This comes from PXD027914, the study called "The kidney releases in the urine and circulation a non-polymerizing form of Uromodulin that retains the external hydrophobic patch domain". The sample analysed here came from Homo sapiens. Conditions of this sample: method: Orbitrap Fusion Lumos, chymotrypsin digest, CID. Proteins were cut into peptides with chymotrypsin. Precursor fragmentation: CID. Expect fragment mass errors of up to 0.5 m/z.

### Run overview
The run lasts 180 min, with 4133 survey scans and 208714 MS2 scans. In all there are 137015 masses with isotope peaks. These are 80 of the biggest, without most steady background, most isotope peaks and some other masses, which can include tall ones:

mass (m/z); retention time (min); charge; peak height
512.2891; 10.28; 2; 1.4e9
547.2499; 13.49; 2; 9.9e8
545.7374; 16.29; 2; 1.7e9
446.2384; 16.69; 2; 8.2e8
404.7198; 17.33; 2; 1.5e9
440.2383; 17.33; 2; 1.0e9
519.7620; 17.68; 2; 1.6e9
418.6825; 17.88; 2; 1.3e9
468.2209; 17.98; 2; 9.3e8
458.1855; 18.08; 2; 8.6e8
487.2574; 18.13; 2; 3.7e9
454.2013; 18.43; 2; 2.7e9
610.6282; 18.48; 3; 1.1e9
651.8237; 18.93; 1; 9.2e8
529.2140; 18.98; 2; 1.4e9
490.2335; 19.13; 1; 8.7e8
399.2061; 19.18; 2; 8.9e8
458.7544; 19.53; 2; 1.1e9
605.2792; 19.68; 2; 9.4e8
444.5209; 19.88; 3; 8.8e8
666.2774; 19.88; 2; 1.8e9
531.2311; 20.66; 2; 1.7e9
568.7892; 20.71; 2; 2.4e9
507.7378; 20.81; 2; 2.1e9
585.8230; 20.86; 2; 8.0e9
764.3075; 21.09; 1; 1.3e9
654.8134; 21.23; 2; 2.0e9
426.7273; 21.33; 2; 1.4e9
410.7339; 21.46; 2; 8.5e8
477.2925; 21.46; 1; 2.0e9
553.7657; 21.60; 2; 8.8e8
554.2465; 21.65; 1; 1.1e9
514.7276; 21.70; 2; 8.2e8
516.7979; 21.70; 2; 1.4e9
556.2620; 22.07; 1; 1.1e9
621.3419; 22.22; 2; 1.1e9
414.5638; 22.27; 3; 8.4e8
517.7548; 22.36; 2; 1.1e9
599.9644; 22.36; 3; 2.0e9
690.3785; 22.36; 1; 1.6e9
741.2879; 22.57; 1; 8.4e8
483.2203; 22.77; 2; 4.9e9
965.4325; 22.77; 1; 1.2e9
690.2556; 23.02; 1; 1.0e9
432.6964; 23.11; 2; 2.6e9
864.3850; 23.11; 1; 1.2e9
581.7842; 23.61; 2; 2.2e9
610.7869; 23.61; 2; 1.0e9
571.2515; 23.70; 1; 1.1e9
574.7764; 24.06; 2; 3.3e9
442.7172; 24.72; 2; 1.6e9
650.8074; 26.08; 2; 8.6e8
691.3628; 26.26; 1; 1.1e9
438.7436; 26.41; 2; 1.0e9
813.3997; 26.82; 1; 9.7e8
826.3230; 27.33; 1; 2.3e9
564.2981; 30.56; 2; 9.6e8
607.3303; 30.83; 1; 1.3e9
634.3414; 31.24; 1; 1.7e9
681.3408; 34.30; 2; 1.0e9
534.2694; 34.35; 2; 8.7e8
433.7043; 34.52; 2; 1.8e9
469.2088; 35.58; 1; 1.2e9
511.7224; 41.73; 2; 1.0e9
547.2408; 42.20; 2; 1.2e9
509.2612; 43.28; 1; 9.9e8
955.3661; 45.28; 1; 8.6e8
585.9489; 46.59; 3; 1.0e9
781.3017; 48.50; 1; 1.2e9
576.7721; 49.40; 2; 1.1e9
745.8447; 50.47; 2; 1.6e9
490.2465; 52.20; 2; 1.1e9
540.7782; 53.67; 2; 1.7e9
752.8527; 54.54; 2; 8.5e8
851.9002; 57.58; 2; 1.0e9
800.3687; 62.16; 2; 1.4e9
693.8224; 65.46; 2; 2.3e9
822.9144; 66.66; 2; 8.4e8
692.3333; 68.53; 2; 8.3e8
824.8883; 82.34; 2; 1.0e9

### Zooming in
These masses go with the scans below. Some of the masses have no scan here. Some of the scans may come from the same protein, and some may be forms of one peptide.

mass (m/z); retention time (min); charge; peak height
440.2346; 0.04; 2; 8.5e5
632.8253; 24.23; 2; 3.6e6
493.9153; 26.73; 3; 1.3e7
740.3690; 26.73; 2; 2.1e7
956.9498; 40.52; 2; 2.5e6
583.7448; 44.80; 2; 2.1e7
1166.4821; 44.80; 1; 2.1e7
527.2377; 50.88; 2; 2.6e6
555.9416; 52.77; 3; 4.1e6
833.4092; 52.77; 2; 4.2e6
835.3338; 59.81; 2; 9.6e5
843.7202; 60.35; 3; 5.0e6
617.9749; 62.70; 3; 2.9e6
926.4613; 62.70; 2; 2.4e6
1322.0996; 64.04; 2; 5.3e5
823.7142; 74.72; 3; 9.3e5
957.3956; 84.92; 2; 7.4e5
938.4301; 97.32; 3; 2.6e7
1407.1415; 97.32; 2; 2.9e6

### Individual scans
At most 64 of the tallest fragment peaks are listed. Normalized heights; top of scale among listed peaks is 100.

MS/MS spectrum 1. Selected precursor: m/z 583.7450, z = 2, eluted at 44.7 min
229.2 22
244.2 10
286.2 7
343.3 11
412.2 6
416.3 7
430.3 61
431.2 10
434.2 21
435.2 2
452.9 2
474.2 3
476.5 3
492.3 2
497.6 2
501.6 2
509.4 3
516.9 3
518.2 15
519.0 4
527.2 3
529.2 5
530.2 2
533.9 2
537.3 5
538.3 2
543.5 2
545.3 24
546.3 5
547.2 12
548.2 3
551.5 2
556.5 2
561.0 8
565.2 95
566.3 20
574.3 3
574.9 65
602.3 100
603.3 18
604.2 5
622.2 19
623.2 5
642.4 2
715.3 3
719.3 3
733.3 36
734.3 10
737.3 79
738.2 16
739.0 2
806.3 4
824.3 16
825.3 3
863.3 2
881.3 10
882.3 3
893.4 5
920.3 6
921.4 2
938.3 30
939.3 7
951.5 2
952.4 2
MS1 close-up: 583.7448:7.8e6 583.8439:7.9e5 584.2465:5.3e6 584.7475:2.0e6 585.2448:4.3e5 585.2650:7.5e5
Fragment annotation: 229.2 y(2) +PL, 286.2 y(3) +G, 343.3 y(4) +G, 430.3 y(5) +S, 545.3 y(6) +D, 602.3 y(7) +G, 733.3 y(8) +M, 893.4 y(9) +C[Carbamidomethyl], 434.2 b(4), 565.2 b(5) +M, 622.2 b(6) +G, 737.3 b(7) +D, 824.3 b(8) +S, 881.3 b(9) +G, 938.3 b(10) +G, 412.2 y(5)-H2O, 527.2 y(6)-H2O, 715.3 y(8)-H2O, 416.3 b(4)-H2O, 547.2 b(5)-H2O, 719.3 b(7)-H2O, 806.3 b(8)-H2O, 863.3 b(9)-H2O, 920.3 b(10)-H2O, 537.3 a(5), 574.9 p-H2O 2+, 431.2 y(5) iso1, 435.2 b(4) iso1, 546.3 y(6) iso1, 566.3 b(5) iso1, 603.3 y(7) iso1, 623.2 b(6) iso1, 734.3 y(8) iso1, 738.2 b(7) iso1, 825.3 b(8) iso1, 882.3 b(9) iso1, 939.3 b(10) iso1
Peptide matches:
* VSSC[Carbamidomethyl]MGDSGGPL	99%
From: Chymotrypsinogen A (P00766, Bos taurus) (or a close relative), a common contaminant

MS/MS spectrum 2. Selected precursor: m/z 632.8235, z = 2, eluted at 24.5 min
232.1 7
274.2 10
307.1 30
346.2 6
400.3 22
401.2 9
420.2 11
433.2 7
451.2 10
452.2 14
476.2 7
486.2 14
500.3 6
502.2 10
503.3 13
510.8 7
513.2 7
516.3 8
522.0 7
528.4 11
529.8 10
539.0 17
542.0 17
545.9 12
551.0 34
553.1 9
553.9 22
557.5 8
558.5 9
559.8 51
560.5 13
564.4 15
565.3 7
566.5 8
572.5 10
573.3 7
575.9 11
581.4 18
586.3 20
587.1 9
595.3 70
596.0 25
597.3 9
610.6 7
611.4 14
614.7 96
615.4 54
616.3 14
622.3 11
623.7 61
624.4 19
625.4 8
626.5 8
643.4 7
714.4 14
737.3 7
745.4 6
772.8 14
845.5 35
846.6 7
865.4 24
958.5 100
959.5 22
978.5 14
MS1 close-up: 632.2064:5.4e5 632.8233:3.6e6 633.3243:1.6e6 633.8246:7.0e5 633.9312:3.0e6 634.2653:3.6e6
Fragment annotation: 307.1 y(3) +C[Carbamidomethyl]AG, 420.2 y(4) +I, 622.3 y(6) +AM, 737.3 y(7) +D, 865.4 y(8) +K, 433.2 y(8) 2+, 978.5 y(9) +I, 553.9 y(10) 2+ +K, 400.3 b(4), 528.4 b(5) +K, 643.4 b(6) +D, 714.4 b(7) +A, 845.5 b(8) +M, 958.5 b(9) +I, 559.8 b(10) 2+ +C[Carbamidomethyl], 500.3 a(5), 595.3 b(11) 2+ or y(11)-H2O 2+, 623.7 p-H2O 2+, 846.6 b(8) iso1, 959.5 b(9) iso1
Peptide matches:
* GTKIKDAMIC[Carbamidomethyl]AG	99%
From: Chymotrypsinogen A (P00766, Bos taurus), a common contaminant

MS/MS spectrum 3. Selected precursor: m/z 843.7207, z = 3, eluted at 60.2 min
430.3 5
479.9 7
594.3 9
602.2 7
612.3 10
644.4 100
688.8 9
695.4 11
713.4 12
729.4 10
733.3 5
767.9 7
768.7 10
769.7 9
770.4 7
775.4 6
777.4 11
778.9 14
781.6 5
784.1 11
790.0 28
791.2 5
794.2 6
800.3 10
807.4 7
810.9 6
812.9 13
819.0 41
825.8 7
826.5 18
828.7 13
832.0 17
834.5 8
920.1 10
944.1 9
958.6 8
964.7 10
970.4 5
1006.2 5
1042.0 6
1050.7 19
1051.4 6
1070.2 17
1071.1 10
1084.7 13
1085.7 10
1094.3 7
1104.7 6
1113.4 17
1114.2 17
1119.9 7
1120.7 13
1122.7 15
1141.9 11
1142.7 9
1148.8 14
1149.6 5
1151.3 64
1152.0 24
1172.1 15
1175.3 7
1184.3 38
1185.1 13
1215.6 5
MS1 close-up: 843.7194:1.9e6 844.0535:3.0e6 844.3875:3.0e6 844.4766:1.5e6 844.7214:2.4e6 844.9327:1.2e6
Fragment annotation: 430.3 y(5), 602.2 y(7) +GD, 958.6 b(9), 479.9 b(9) 2+, 964.7 b(20) 2+, 1050.7 b(22) 2+ +GD, 1094.3 b(23) 2+ +S, 1122.7 b(24) 2+ +G, 1151.3 b(25) 2+ +G, 800.3 b(26) 3+ +P
Peptide matches:
* GTKIKDAMICAGASGVSSCM[Oxidation]GDSGGPL	30%
* GTKIKDAM[Oxidation]ICAGASGVSSCMGDSGGPL	30%
From: Chymotrypsinogen A (P00766, Bos taurus), a common contaminant, if the peptide is right

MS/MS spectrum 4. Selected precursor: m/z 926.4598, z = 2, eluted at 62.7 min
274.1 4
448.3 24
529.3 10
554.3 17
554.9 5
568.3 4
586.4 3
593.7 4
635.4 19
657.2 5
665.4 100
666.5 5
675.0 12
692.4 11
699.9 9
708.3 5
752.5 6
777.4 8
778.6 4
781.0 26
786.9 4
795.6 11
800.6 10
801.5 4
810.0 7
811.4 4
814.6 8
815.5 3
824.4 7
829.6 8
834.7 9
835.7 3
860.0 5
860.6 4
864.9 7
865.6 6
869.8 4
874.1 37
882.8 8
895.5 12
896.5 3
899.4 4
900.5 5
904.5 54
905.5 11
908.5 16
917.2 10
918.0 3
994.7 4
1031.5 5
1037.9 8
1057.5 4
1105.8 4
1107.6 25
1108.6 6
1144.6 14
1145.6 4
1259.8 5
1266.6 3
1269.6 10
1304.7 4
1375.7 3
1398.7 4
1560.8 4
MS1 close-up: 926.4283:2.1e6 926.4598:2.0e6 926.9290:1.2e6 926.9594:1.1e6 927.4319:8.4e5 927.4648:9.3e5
Fragment annotation: 708.3 y(8), 1266.6 y(13), 586.4 b(5), 829.6 b(7) +KD, 900.5 b(8) +A, 1031.5 b(9) +M, 1144.6 b(10) +I, 1304.7 b(11) +C[Carbamidomethyl], 1375.7 b(12) +A, 874.1 b(17) 2+, 568.3 b(5)-H2O, 811.4 b(7)-H2O, 917.2 p-H2O 2+, 1145.6 b(10) iso1
Peptide matches:
* WGTKIKDAMIC[Carbamidomethyl]AGASGVS	99%
From: Chymotrypsinogen A (P00766, Bos taurus), a common contaminant

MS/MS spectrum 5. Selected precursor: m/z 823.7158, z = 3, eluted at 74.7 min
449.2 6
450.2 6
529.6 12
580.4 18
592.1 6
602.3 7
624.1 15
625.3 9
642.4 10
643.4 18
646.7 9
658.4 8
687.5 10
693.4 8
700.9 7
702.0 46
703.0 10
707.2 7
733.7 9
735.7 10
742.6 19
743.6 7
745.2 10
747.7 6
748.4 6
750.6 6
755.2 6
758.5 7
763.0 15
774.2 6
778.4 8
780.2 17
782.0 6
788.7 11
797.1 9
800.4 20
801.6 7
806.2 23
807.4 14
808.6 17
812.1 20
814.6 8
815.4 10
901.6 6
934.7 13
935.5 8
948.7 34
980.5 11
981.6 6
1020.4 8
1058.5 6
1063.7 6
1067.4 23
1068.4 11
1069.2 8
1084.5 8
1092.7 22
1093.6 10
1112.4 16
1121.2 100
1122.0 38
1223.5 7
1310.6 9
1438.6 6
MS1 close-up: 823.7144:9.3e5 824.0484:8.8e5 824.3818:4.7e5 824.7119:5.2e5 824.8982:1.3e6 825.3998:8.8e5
Fragment annotation: 602.3 y(7), 980.5 y(10) +SC[Carbamidomethyl]M, 1067.4 y(11) +S, 1223.5 y(13) +GV, 1310.6 y(14) +S, 1438.6 y(16) +GA, 687.5 b(6), 800.4 b(7) +I, 580.4 b(11) 2+, 624.1 b(12) 2+ +S, 702.0 b(14) 2+ +GV, 745.2 b(15) 2+ +S, 934.7 b(18) 2+ +SC[Carbamidomethyl]M, 1020.4 b(20) 2+ +GD, 1092.7 b(22) 2+ +SG, 1121.2 b(23) 2+ +G, 643.4 b(13)-H2O 2+, 780.2 b(16)-H2O 2+ or b(24) 3+, 801.6 b(7) iso1, 981.6 y(10) iso1, 1068.4 y(11) iso1
Peptide matches:
* KIKDAMIC[Carbamidomethyl]AGASGVSSC[Carbamidomethyl]MGDSGGPL	99%
From: Chymotrypsinogen A (P00766, Bos taurus), a common contaminant

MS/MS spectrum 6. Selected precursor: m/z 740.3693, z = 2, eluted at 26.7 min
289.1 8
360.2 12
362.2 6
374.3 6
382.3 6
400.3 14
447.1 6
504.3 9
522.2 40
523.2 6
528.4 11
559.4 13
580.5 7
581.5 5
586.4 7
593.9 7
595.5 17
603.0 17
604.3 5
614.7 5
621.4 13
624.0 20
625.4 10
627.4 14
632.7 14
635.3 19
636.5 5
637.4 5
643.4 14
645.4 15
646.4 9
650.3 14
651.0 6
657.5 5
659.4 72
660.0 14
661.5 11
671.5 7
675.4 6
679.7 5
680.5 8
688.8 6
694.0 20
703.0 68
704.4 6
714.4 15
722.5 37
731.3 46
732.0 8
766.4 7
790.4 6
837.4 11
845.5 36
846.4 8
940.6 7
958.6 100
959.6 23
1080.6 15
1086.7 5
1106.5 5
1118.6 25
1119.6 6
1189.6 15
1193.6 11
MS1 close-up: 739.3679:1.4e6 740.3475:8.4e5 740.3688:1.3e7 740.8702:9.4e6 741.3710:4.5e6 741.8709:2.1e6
Relative to scan 2, this peptide measures about 215.09 Da heavier. The peaks in common include that scan's b(4), b(5), b(6), b(7), b(8) and b(9). Shifted by that mass: that scan's y(3) to 522.2 (y(6) here), y(4) to 635.3 (y(7) here), y(6) to 837.4 (y(9) here), y(8) to 1080.6 (y(11) here), y(9) to 1193.6 (y(12) here).
Fragment annotation: 362.2 y(5), 522.2 y(6) +C[Carbamidomethyl], 635.3 y(7) +I, 766.4 y(8) +M, 837.4 y(9) +A, 1080.6 y(11) +KD, 1193.6 y(12) +I, 661.5 y(13) 2+ +K, 400.3 b(4), 528.4 b(5) +K, 643.4 b(6) +D, 714.4 b(7) +A, 845.5 b(8) +M, 958.6 b(9) +I, 1118.6 b(10) +C[Carbamidomethyl], 1189.6 b(11) +A, 595.5 b(11) 2+, 624.0 b(12) 2+ +G, 659.4 b(13) 2+ +A, 504.3 y(6)-H2O, 382.3 b(4)-H2O, 625.4 b(6)-H2O, 940.6 b(9)-H2O, 703.0 b(14) 2+ or y(14)-H2O 2+, 731.3 p-H2O 2+, 523.2 y(6) iso1, 846.4 b(8) iso1, 959.6 b(9) iso1, 1119.6 b(10) iso1
Peptide matches:
* GTKIKDAMIC[Carbamidomethyl]AGASG	99%
From: Chymotrypsinogen A (P00766, Bos taurus), a common contaminant

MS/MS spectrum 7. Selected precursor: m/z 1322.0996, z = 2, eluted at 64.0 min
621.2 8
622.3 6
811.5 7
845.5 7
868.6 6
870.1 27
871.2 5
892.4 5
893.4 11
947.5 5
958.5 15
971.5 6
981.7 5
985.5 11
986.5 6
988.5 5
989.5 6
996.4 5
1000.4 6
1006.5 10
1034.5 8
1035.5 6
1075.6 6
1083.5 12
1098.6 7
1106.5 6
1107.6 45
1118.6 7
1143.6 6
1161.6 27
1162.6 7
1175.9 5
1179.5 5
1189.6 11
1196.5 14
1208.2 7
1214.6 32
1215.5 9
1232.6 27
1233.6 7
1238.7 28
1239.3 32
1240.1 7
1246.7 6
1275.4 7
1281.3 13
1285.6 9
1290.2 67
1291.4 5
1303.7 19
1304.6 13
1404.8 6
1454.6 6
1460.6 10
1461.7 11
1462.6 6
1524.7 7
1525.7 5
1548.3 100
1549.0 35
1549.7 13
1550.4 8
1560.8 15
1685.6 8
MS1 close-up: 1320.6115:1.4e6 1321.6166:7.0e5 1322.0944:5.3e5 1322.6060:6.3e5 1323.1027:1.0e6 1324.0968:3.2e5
Against scan 6, this peptide measures about 1163.46 Da heavier. Recurring here: that scan's b(8), b(9), b(10) and b(11). Shifted by that mass: that scan's y(6) to 1685.6 (y(18) here).
Fragment annotation: 996.4 y(10), 1083.5 y(11) +S, 1239.3 y(13) +GV, 1454.6 y(16) +GAS, 1685.6 y(18) +C[Carbamidomethyl]A, 845.5 b(8), 958.5 b(9) +I, 1118.6 b(10) +C[Carbamidomethyl], 1189.6 b(11) +A, 1246.7 b(12) +G, 1404.8 b(14) +AS, 1461.7 b(15) +G, 1560.8 b(16) +V, 1107.6 b(22) 2+, 1161.6 a(11), 1240.1 y(13) iso1, 1462.6 b(15) iso1
Peptide matches:
* GTKIKDAMIC[Carbamidomethyl]AGASGVSSC[Carbamidomethyl]M[Oxidation]GDSGGPL	99%
From: Chymotrypsinogen A (P00766, Bos taurus), a common contaminant

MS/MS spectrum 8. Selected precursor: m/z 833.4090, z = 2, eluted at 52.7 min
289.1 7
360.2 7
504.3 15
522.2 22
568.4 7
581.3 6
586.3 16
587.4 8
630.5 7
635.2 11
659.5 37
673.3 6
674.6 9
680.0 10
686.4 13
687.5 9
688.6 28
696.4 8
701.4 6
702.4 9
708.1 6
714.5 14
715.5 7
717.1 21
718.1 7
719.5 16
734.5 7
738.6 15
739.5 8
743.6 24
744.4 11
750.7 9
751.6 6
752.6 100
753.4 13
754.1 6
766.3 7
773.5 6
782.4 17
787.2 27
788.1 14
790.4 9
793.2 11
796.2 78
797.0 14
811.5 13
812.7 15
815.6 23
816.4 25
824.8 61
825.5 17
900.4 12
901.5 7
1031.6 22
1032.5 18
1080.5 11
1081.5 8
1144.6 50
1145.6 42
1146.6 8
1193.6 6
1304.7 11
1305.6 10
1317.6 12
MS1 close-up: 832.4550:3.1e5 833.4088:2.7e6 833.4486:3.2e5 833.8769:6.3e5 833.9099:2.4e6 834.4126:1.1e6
Against scan 6, this peptide measures about 186.08 Da heavier. Recurring here: that scan's y(6), y(7), y(8), y(11) and y(12). Moved by the same mass: that scan's b(4) to 586.3 (b(5) here), b(5) to 714.5 (b(6) here), b(7) to 900.4 (b(8) here), b(8) to 1031.6 (b(9) here), b(9) to 1144.6 (b(10) here).
Fragment annotation: 522.2 y(6), 635.2 y(7) +I, 766.3 y(8) +M, 1080.5 y(11) +KDA, 1193.6 y(12) +I, 586.3 b(5), 714.5 b(6) +K, 900.4 b(8) +DA, 1031.6 b(9) +M, 1144.6 b(10) +I, 1304.7 b(11) +C[Carbamidomethyl], 688.6 b(12) 2+ +A, 717.1 b(13) 2+ +G, 752.6 b(14) 2+ +A, 796.2 b(15) 2+ +S, 504.3 y(6)-H2O, 568.4 b(5)-H2O, 696.4 b(6)-H2O, 811.5 b(7)-H2O, 686.4 a(6), 824.8 p-H2O 2+, 587.4 b(5) iso1, 715.5 b(6) iso1, 901.5 b(8) iso1, 1032.5 b(9) iso1, 1081.5 y(11) iso1, 1145.6 b(10) iso1, 1305.6 b(11) iso1
Peptide matches:
* WGTKIKDAMIC[Carbamidomethyl]AGASG	99%
From: Chymotrypsinogen A (P00766, Bos taurus), a common contaminant

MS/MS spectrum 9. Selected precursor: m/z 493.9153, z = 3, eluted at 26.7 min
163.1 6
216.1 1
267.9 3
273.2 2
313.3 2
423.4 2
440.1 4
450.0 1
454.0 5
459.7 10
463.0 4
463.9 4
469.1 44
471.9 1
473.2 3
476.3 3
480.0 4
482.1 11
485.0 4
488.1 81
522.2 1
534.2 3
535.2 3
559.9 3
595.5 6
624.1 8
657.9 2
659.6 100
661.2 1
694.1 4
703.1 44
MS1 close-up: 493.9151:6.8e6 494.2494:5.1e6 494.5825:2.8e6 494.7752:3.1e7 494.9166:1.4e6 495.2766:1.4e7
The same neutral mass as scan 6, in a different charge state and at about the same time. Recurring here: scan 6's b(11) 2+, b(12) 2+ and b(13) 2+.
Fragment annotation: 163.1 y(2) +SG, 423.4 b(8) 2+, 480.0 b(9) 2+ +I, 559.9 b(10) 2+ +C[Carbamidomethyl], 595.5 b(11) 2+ +A, 624.1 b(12) 2+ +G, 659.6 b(13) 2+ +A, 703.1 b(14) 2+ +S, 469.1 b(14) 3+, 488.1 p-H2O 3+
Peptide matches:
* GTKIKDAMIC[Carbamidomethyl]AGASG	99%
From: Chymotrypsinogen A (P00766, Bos taurus), a common contaminant

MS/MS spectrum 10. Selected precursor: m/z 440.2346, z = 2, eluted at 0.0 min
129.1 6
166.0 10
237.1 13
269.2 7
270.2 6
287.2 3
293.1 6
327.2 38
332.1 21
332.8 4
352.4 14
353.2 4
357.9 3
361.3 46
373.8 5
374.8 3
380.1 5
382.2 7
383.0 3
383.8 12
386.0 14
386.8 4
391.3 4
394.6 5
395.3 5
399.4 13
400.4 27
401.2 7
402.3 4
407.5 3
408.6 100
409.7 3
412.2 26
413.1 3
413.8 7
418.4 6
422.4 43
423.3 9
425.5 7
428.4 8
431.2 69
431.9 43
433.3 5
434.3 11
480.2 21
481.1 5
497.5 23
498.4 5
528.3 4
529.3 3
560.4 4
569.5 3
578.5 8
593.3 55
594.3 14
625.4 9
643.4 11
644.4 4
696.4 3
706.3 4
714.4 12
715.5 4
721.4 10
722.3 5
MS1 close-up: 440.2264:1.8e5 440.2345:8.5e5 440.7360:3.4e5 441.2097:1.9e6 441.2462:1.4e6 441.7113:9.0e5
Compared with scan 2, the neutral mass is about 385.18 Da lighter. The peaks in common include that scan's b(5), b(6) and b(7). Moved by the same mass, divided by the ion's charge: that scan's y(6) to 237.1 (y(2) here), y(8) to 480.2 (y(4) here), y(9) to 593.3 (y(5) here), y(10) 2+ to 361.3 (y(6) 2+ here).
Fragment annotation: 166.0 y(1) +M[Oxidation], 237.1 y(2) +A, 480.2 y(4) +KD, 593.3 y(5) +I, 721.4 y(6) +K, 361.3 y(6) 2+, 287.2 b(3) +GTK, 528.3 b(5) +IK, 643.4 b(6) +D, 714.4 b(7) +A, 269.2 b(3)-H2O, 382.2 b(4)-H2O, 625.4 b(6)-H2O, 696.4 b(7)-H2O, 431.2 p-H2O 2+, 481.1 y(4) iso1, 594.3 y(5) iso1, 644.4 b(6) iso1, 715.5 b(7) iso1, 722.3 y(6) iso1
Peptide matches:
* GTKIKDAM[Oxidation]	99%
From: Chymotrypsinogen A (P00766, Bos taurus), a common contaminant

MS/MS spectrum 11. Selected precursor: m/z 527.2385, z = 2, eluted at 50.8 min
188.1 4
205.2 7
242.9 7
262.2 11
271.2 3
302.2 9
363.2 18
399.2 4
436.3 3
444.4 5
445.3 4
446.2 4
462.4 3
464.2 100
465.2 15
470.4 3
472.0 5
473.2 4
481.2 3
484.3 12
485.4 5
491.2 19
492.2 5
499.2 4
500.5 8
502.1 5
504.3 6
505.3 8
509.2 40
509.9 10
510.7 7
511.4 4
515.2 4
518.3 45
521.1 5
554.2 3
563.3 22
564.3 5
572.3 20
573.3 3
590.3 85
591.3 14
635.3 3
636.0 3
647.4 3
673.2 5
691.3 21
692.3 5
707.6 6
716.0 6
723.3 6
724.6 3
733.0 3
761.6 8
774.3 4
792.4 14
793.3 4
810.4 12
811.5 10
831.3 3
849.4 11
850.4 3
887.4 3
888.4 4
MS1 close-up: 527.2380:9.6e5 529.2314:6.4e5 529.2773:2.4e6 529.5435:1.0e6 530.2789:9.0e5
Fragment annotation: 205.2 y(1) +W, 262.2 y(2) +G, 363.2 y(3) +T, 464.2 y(4) +T, 563.3 y(5) +V, 723.3 y(6) +C[Carbamidomethyl], 491.2 b(5), 590.3 b(6) +V, 691.3 b(7) +T, 792.4 b(8) +T, 849.4 b(9) +G, 473.2 b(5)-H2O, 572.3 b(6)-H2O, 673.2 b(7)-H2O, 774.3 b(8)-H2O, 831.3 b(9)-H2O, 518.3 p-H2O 2+, 465.2 y(4) iso1, 492.2 b(5) iso1, 564.3 y(5) iso1, 573.3 b(6)-H2O iso1, 591.3 b(6) iso1, 692.3 b(7) iso1, 793.3 b(8) iso1, 850.4 b(9) iso1
Peptide matches:
* AGTTC[Carbamidomethyl]VTTGW	99%
From: Chymotrypsinogen A (P00766, Bos taurus), a common contaminant

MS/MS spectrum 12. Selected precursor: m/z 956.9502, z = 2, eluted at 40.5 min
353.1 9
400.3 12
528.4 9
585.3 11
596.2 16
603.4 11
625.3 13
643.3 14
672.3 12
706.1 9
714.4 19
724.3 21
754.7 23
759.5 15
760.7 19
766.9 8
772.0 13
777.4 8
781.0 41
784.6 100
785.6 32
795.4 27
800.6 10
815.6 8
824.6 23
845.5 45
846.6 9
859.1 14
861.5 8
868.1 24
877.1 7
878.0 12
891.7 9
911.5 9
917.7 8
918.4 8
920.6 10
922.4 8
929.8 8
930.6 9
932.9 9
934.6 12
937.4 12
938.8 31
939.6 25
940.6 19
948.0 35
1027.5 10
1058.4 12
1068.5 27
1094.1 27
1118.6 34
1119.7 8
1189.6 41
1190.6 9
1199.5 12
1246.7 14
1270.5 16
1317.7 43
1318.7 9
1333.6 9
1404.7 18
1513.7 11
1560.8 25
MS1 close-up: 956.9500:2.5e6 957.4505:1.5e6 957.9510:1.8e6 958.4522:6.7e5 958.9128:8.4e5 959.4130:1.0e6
Compared with scan 6, the neutral mass is about 433.16 Da heavier. The peaks in common include scan 6's b(4), b(5), b(6), b(7), b(8), b(10) and b(11). Moved by the same mass: that scan's y(5) to 795.4 (y(9) here), y(7) to 1068.5 (y(11) here), y(8) to 1199.5 (y(12) here), y(9) to 1270.5 (y(13) here), y(11) to 1513.7 (y(15) here).
Fragment annotation: 353.1 y(3) +SSC[Carbamidomethyl], 596.2 y(6) +SGV, 724.3 y(8) +GA, 795.4 y(9) +A, 1068.5 y(11) +IC[Carbamidomethyl], 1199.5 y(12) +M, 1270.5 y(13) +A, 1513.7 y(15) +KD, 878.0 y(17) 2+ +KI, 400.3 b(4), 528.4 b(5) +K, 643.3 b(6) +D, 714.4 b(7) +A, 845.5 b(8) +M, 1118.6 b(10) +IC[Carbamidomethyl], 1189.6 b(11) +A, 1246.7 b(12) +G, 1317.7 b(13) +A, 1404.7 b(14) +S, 1560.8 b(16) +GV, 781.0 b(16) 2+, 824.6 b(17) 2+ +S, 868.1 b(18) 2+ +S, 777.4 y(9)-H2O, 937.4 y(10)-H2O, 625.3 b(6)-H2O, 930.6 a(9), 948.0 p-H2O 2+, 846.6 b(8) iso1, 1119.7 b(10) iso1, 1190.6 b(11) iso1, 1318.7 b(13) iso1
Peptide matches:
* GTKIKDAMIC[Carbamidomethyl]AGASGVSSC[Carbamidomethyl]	99%
From: Chymotrypsinogen A (P00766, Bos taurus), a common contaminant

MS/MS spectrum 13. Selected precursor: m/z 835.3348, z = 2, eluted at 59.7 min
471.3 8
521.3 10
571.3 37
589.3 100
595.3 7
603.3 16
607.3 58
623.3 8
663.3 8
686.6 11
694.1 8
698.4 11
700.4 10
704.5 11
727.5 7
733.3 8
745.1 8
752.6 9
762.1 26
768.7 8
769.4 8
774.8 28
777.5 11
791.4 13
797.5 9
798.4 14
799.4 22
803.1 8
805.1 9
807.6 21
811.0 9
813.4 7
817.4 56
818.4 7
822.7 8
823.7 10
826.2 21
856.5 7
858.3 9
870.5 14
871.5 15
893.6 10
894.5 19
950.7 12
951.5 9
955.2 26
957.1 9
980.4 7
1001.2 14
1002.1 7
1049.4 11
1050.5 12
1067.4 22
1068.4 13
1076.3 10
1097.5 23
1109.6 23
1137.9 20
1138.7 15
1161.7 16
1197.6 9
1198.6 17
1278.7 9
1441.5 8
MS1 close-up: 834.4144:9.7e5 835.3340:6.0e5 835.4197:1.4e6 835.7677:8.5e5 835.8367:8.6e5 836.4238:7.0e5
Compared with scan 1, this peptide measures about 503.18 Da heavier. Shared peaks include that scan's y(8) and y(9). Shifted by that mass: scan 1's b(10) to 1441.5 (b(16) here).
Fragment annotation: 733.3 y(8), 893.6 y(9) +C[Carbamidomethyl], 980.4 y(10) +S, 1067.4 y(11) +S, 603.3 b(7), 777.5 b(9) +SS, 1441.5 b(16), 1049.4 y(11)-H2O, 1050.5 b(11)-H2O, 826.2 p-H2O 2+
Peptide matches:
* C[Carbamidomethyl]AGASGVSSC[Carbamidomethyl]MGDSGGPL	90%
From: Chymotrypsinogen A (P00766, Bos taurus) (or a close relative), a common contaminant

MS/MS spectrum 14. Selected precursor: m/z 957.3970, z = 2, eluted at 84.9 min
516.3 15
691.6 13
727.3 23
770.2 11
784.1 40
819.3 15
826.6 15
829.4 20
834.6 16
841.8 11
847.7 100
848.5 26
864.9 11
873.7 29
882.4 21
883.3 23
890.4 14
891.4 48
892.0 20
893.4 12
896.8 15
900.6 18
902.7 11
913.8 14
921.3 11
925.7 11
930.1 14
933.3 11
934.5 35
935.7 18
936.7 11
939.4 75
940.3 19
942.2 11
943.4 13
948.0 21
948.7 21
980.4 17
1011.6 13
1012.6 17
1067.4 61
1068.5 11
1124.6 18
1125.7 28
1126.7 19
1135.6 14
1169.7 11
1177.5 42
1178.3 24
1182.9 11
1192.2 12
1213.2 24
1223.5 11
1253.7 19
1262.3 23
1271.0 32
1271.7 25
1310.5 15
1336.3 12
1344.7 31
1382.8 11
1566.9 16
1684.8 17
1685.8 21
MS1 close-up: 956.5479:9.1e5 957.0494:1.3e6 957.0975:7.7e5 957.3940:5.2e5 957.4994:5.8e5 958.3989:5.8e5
Compared with scan 13, the neutral mass is about 244.12 Da heavier. Recurring here: that scan's y(9), y(10) and y(11). Moved by the same mass: that scan's b(7) to 847.7 (b(9) here), b(16) to 1685.8 (b(18) here).
Fragment annotation: 893.4 y(9), 980.4 y(10) +S, 1067.4 y(11) +S, 1223.5 y(13) +GV, 1310.5 y(14) +S, 691.6 b(7), 847.7 b(9) +GV, 934.5 b(10) +S, 1685.8 b(18), 829.4 b(9)-H2O, 819.3 a(9), 948.7 p-H2O 2+, 848.5 b(9) iso1, 935.7 b(10) iso1, 1068.5 y(11) iso1
Peptide matches:
* MIC[Carbamidomethyl]AGASGVSSC[Carbamidomethyl]MGDSGGPL	90%
From: Chymotrypsinogen A (P00766, Bos taurus) (or a close relative), a common contaminant

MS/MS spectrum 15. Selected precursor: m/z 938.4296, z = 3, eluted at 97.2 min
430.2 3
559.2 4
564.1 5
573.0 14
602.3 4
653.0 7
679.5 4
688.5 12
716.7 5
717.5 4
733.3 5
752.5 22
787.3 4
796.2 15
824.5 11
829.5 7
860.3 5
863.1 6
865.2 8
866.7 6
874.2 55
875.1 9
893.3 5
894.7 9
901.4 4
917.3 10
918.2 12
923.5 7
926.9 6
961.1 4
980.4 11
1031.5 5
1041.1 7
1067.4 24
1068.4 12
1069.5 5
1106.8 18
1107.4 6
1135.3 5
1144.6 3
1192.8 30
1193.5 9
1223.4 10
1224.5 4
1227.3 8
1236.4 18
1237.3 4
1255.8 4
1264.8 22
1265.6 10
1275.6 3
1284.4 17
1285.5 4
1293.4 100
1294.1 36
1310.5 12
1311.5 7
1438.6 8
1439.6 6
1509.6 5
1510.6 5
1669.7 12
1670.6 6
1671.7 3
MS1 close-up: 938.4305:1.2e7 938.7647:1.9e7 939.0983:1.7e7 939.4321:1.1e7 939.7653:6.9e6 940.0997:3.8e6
Compared with scan 5, the neutral mass is about 344.14 Da heavier. Recurring here: scan 5's y(7), y(10), y(11), y(13), y(14) and y(16). Shifted by that mass, divided by the ion's charge: scan 5's b(6) to 1031.5 (b(9) here), b(7) to 1144.6 (b(10) here), b(11) 2+ to 752.5 (b(14) 2+ here), b(12) 2+ to 796.2 (b(15) 2+ here), b(14) 2+ to 874.2 (b(17) 2+ here).
Fragment annotation: 430.2 y(5), 602.3 y(7) +GD, 733.3 y(8) +M, 893.3 y(9) +C[Carbamidomethyl], 980.4 y(10) +S, 1067.4 y(11) +S, 1223.4 y(13) +GV, 1310.5 y(14) +S, 1438.6 y(16) +GA, 1509.6 y(17) +A, 1669.7 y(18) +C[Carbamidomethyl], 829.5 b(7), 1031.5 b(9) +AM, 1144.6 b(10) +I, 573.0 b(10) 2+, 653.0 b(11) 2+ +C[Carbamidomethyl], 688.5 b(12) 2+ +A, 752.5 b(14) 2+ +GA, 796.2 b(15) 2+ +S, 824.5 b(16) 2+ +G, 874.2 b(17) 2+ +V, 917.3 b(18) 2+ +S, 961.1 b(19) 2+ +S, 1041.1 b(20) 2+ +C[Carbamidomethyl], 1106.8 b(21) 2+ +M, 1192.8 b(23) 2+ +GD, 1236.4 b(24) 2+ +S, 1264.8 b(25) 2+ +G, 1293.4 b(26) 2+ +G, 894.7 b(27) 3+ +P, 1284.4 b(26)-H2O 2+ or b(26)-NH3 2+, 1068.4 y(11) iso1, 1224.5 y(13) iso1, 1311.5 y(14) iso1, 1439.6 y(16) iso1, 1510.6 y(17) iso1, 1670.6 y(18) iso1
Peptide matches:
* WGTKIKDAMIC[Carbamidomethyl]AGASGVSSC[Carbamidomethyl]MGDSGGPL	99%
From: Chymotrypsinogen A (P00766, Bos taurus), a common contaminant

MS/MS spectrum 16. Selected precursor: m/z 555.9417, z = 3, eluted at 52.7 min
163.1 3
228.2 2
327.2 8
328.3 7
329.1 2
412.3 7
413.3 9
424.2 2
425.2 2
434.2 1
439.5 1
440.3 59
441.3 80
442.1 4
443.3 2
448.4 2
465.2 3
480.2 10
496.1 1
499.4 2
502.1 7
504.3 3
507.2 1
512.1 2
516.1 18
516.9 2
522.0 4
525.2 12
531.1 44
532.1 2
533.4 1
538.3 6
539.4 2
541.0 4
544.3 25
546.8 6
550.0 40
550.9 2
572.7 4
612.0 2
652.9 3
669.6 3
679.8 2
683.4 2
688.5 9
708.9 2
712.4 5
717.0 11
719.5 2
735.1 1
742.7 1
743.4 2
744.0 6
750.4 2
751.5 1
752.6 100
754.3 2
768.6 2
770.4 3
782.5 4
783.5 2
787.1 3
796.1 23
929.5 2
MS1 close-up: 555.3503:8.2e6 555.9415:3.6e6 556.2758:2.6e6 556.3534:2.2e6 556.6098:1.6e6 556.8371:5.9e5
Same neutral mass as scan 8, in a different charge state and at about the same time. The peaks in common include scan 8's b(12) 2+, b(13) 2+, b(14) 2+ and b(15) 2+.
Fragment annotation: 163.1 y(2) +SG, 541.0 y(11) 2+, 441.3 y(13) 3+ +KI, 516.1 b(9) 2+, 688.5 b(12) 2+ +IC[Carbamidomethyl]A, 717.0 b(13) 2+ +G, 752.6 b(14) 2+ +A, 796.1 b(15) 2+ +S, 531.1 b(15) 3+, 327.2 b(3)-H2O, 525.2 b(15)-H2O 3+, 550.0 p-H2O 3+
Peptide matches:
* WGTKIKDAMIC[Carbamidomethyl]AGASG	99%
From: Chymotrypsinogen A (P00766, Bos taurus), a common contaminant

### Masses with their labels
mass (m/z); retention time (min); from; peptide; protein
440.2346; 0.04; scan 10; GTKIKDAM[Oxidation]; Chymotrypsinogen A (P00766) of Bos taurus, a contaminant
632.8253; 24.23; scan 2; GTKIKDAMIC[Carbamidomethyl]AG; Chymotrypsinogen A (P00766) of Bos taurus, a contaminant
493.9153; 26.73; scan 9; GTKIKDAMIC[Carbamidomethyl]AGASG; Chymotrypsinogen A (P00766) of Bos taurus, a contaminant
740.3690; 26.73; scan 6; GTKIKDAMIC[Carbamidomethyl]AGASG; Chymotrypsinogen A (P00766) of Bos taurus, a contaminant
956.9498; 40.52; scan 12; GTKIKDAMIC[Carbamidomethyl]AGASGVSSC[Carbamidomethyl]; Chymotrypsinogen A (P00766) of Bos taurus, a contaminant
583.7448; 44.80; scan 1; VSSC[Carbamidomethyl]MGDSGGPL; Chymotrypsinogen A (P00766) of Bos taurus (or a close relative), a contaminant
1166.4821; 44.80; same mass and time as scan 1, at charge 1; VSSC[Carbamidomethyl]MGDSGGPL; Chymotrypsinogen A (P00766) of Bos taurus (or a close relative), a contaminant
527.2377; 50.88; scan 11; AGTTC[Carbamidomethyl]VTTGW; Chymotrypsinogen A (P00766) of Bos taurus, a contaminant
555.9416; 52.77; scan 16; WGTKIKDAMIC[Carbamidomethyl]AGASG; Chymotrypsinogen A (P00766) of Bos taurus, a contaminant
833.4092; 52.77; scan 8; WGTKIKDAMIC[Carbamidomethyl]AGASG; Chymotrypsinogen A (P00766) of Bos taurus, a contaminant
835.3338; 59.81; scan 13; C[Carbamidomethyl]AGASGVSSC[Carbamidomethyl]MGDSGGPL; Chymotrypsinogen A (P00766) of Bos taurus (or a close relative), a contaminant
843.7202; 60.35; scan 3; GTKIKDAMICAGASGVSSCM[Oxidation]GDSGGPL (only a guess); Chymotrypsinogen A (P00766) of Bos taurus, a contaminant, if the peptide is right
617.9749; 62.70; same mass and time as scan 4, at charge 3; WGTKIKDAMIC[Carbamidomethyl]AGASGVS; Chymotrypsinogen A (P00766) of Bos taurus, a contaminant
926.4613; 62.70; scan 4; WGTKIKDAMIC[Carbamidomethyl]AGASGVS; Chymotrypsinogen A (P00766) of Bos taurus, a contaminant
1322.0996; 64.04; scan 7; GTKIKDAMIC[Carbamidomethyl]AGASGVSSC[Carbamidomethyl]M[Oxidation]GDSGGPL; Chymotrypsinogen A (P00766) of Bos taurus, a contaminant
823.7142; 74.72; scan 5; KIKDAMIC[Carbamidomethyl]AGASGVSSC[Carbamidomethyl]MGDSGGPL; Chymotrypsinogen A (P00766) of Bos taurus, a contaminant
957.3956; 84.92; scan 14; MIC[Carbamidomethyl]AGASGVSSC[Carbamidomethyl]MGDSGGPL; Chymotrypsinogen A (P00766) of Bos taurus (or a close relative), a contaminant
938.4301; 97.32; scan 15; WGTKIKDAMIC[Carbamidomethyl]AGASGVSSC[Carbamidomethyl]MGDSGGPL; Chymotrypsinogen A (P00766) of Bos taurus, a contaminant
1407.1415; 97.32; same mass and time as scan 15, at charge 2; WGTKIKDAMIC[Carbamidomethyl]AGASGVSSC[Carbamidomethyl]MGDSGGPL; Chymotrypsinogen A (P00766) of Bos taurus, a contaminant

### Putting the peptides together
- Scans 1, 2, 4, 5, 6, 7, 8, 9, 10, 11, 12, 13, 14, 15 and 16: 13 peptides of Chymotrypsinogen A (P00766, Bos taurus), a common contaminant. These scans cover residues 132-141 and 172-199 of its 245 residues. 3 of the peptides could also come from a close relative. Scan 3 may belong here too.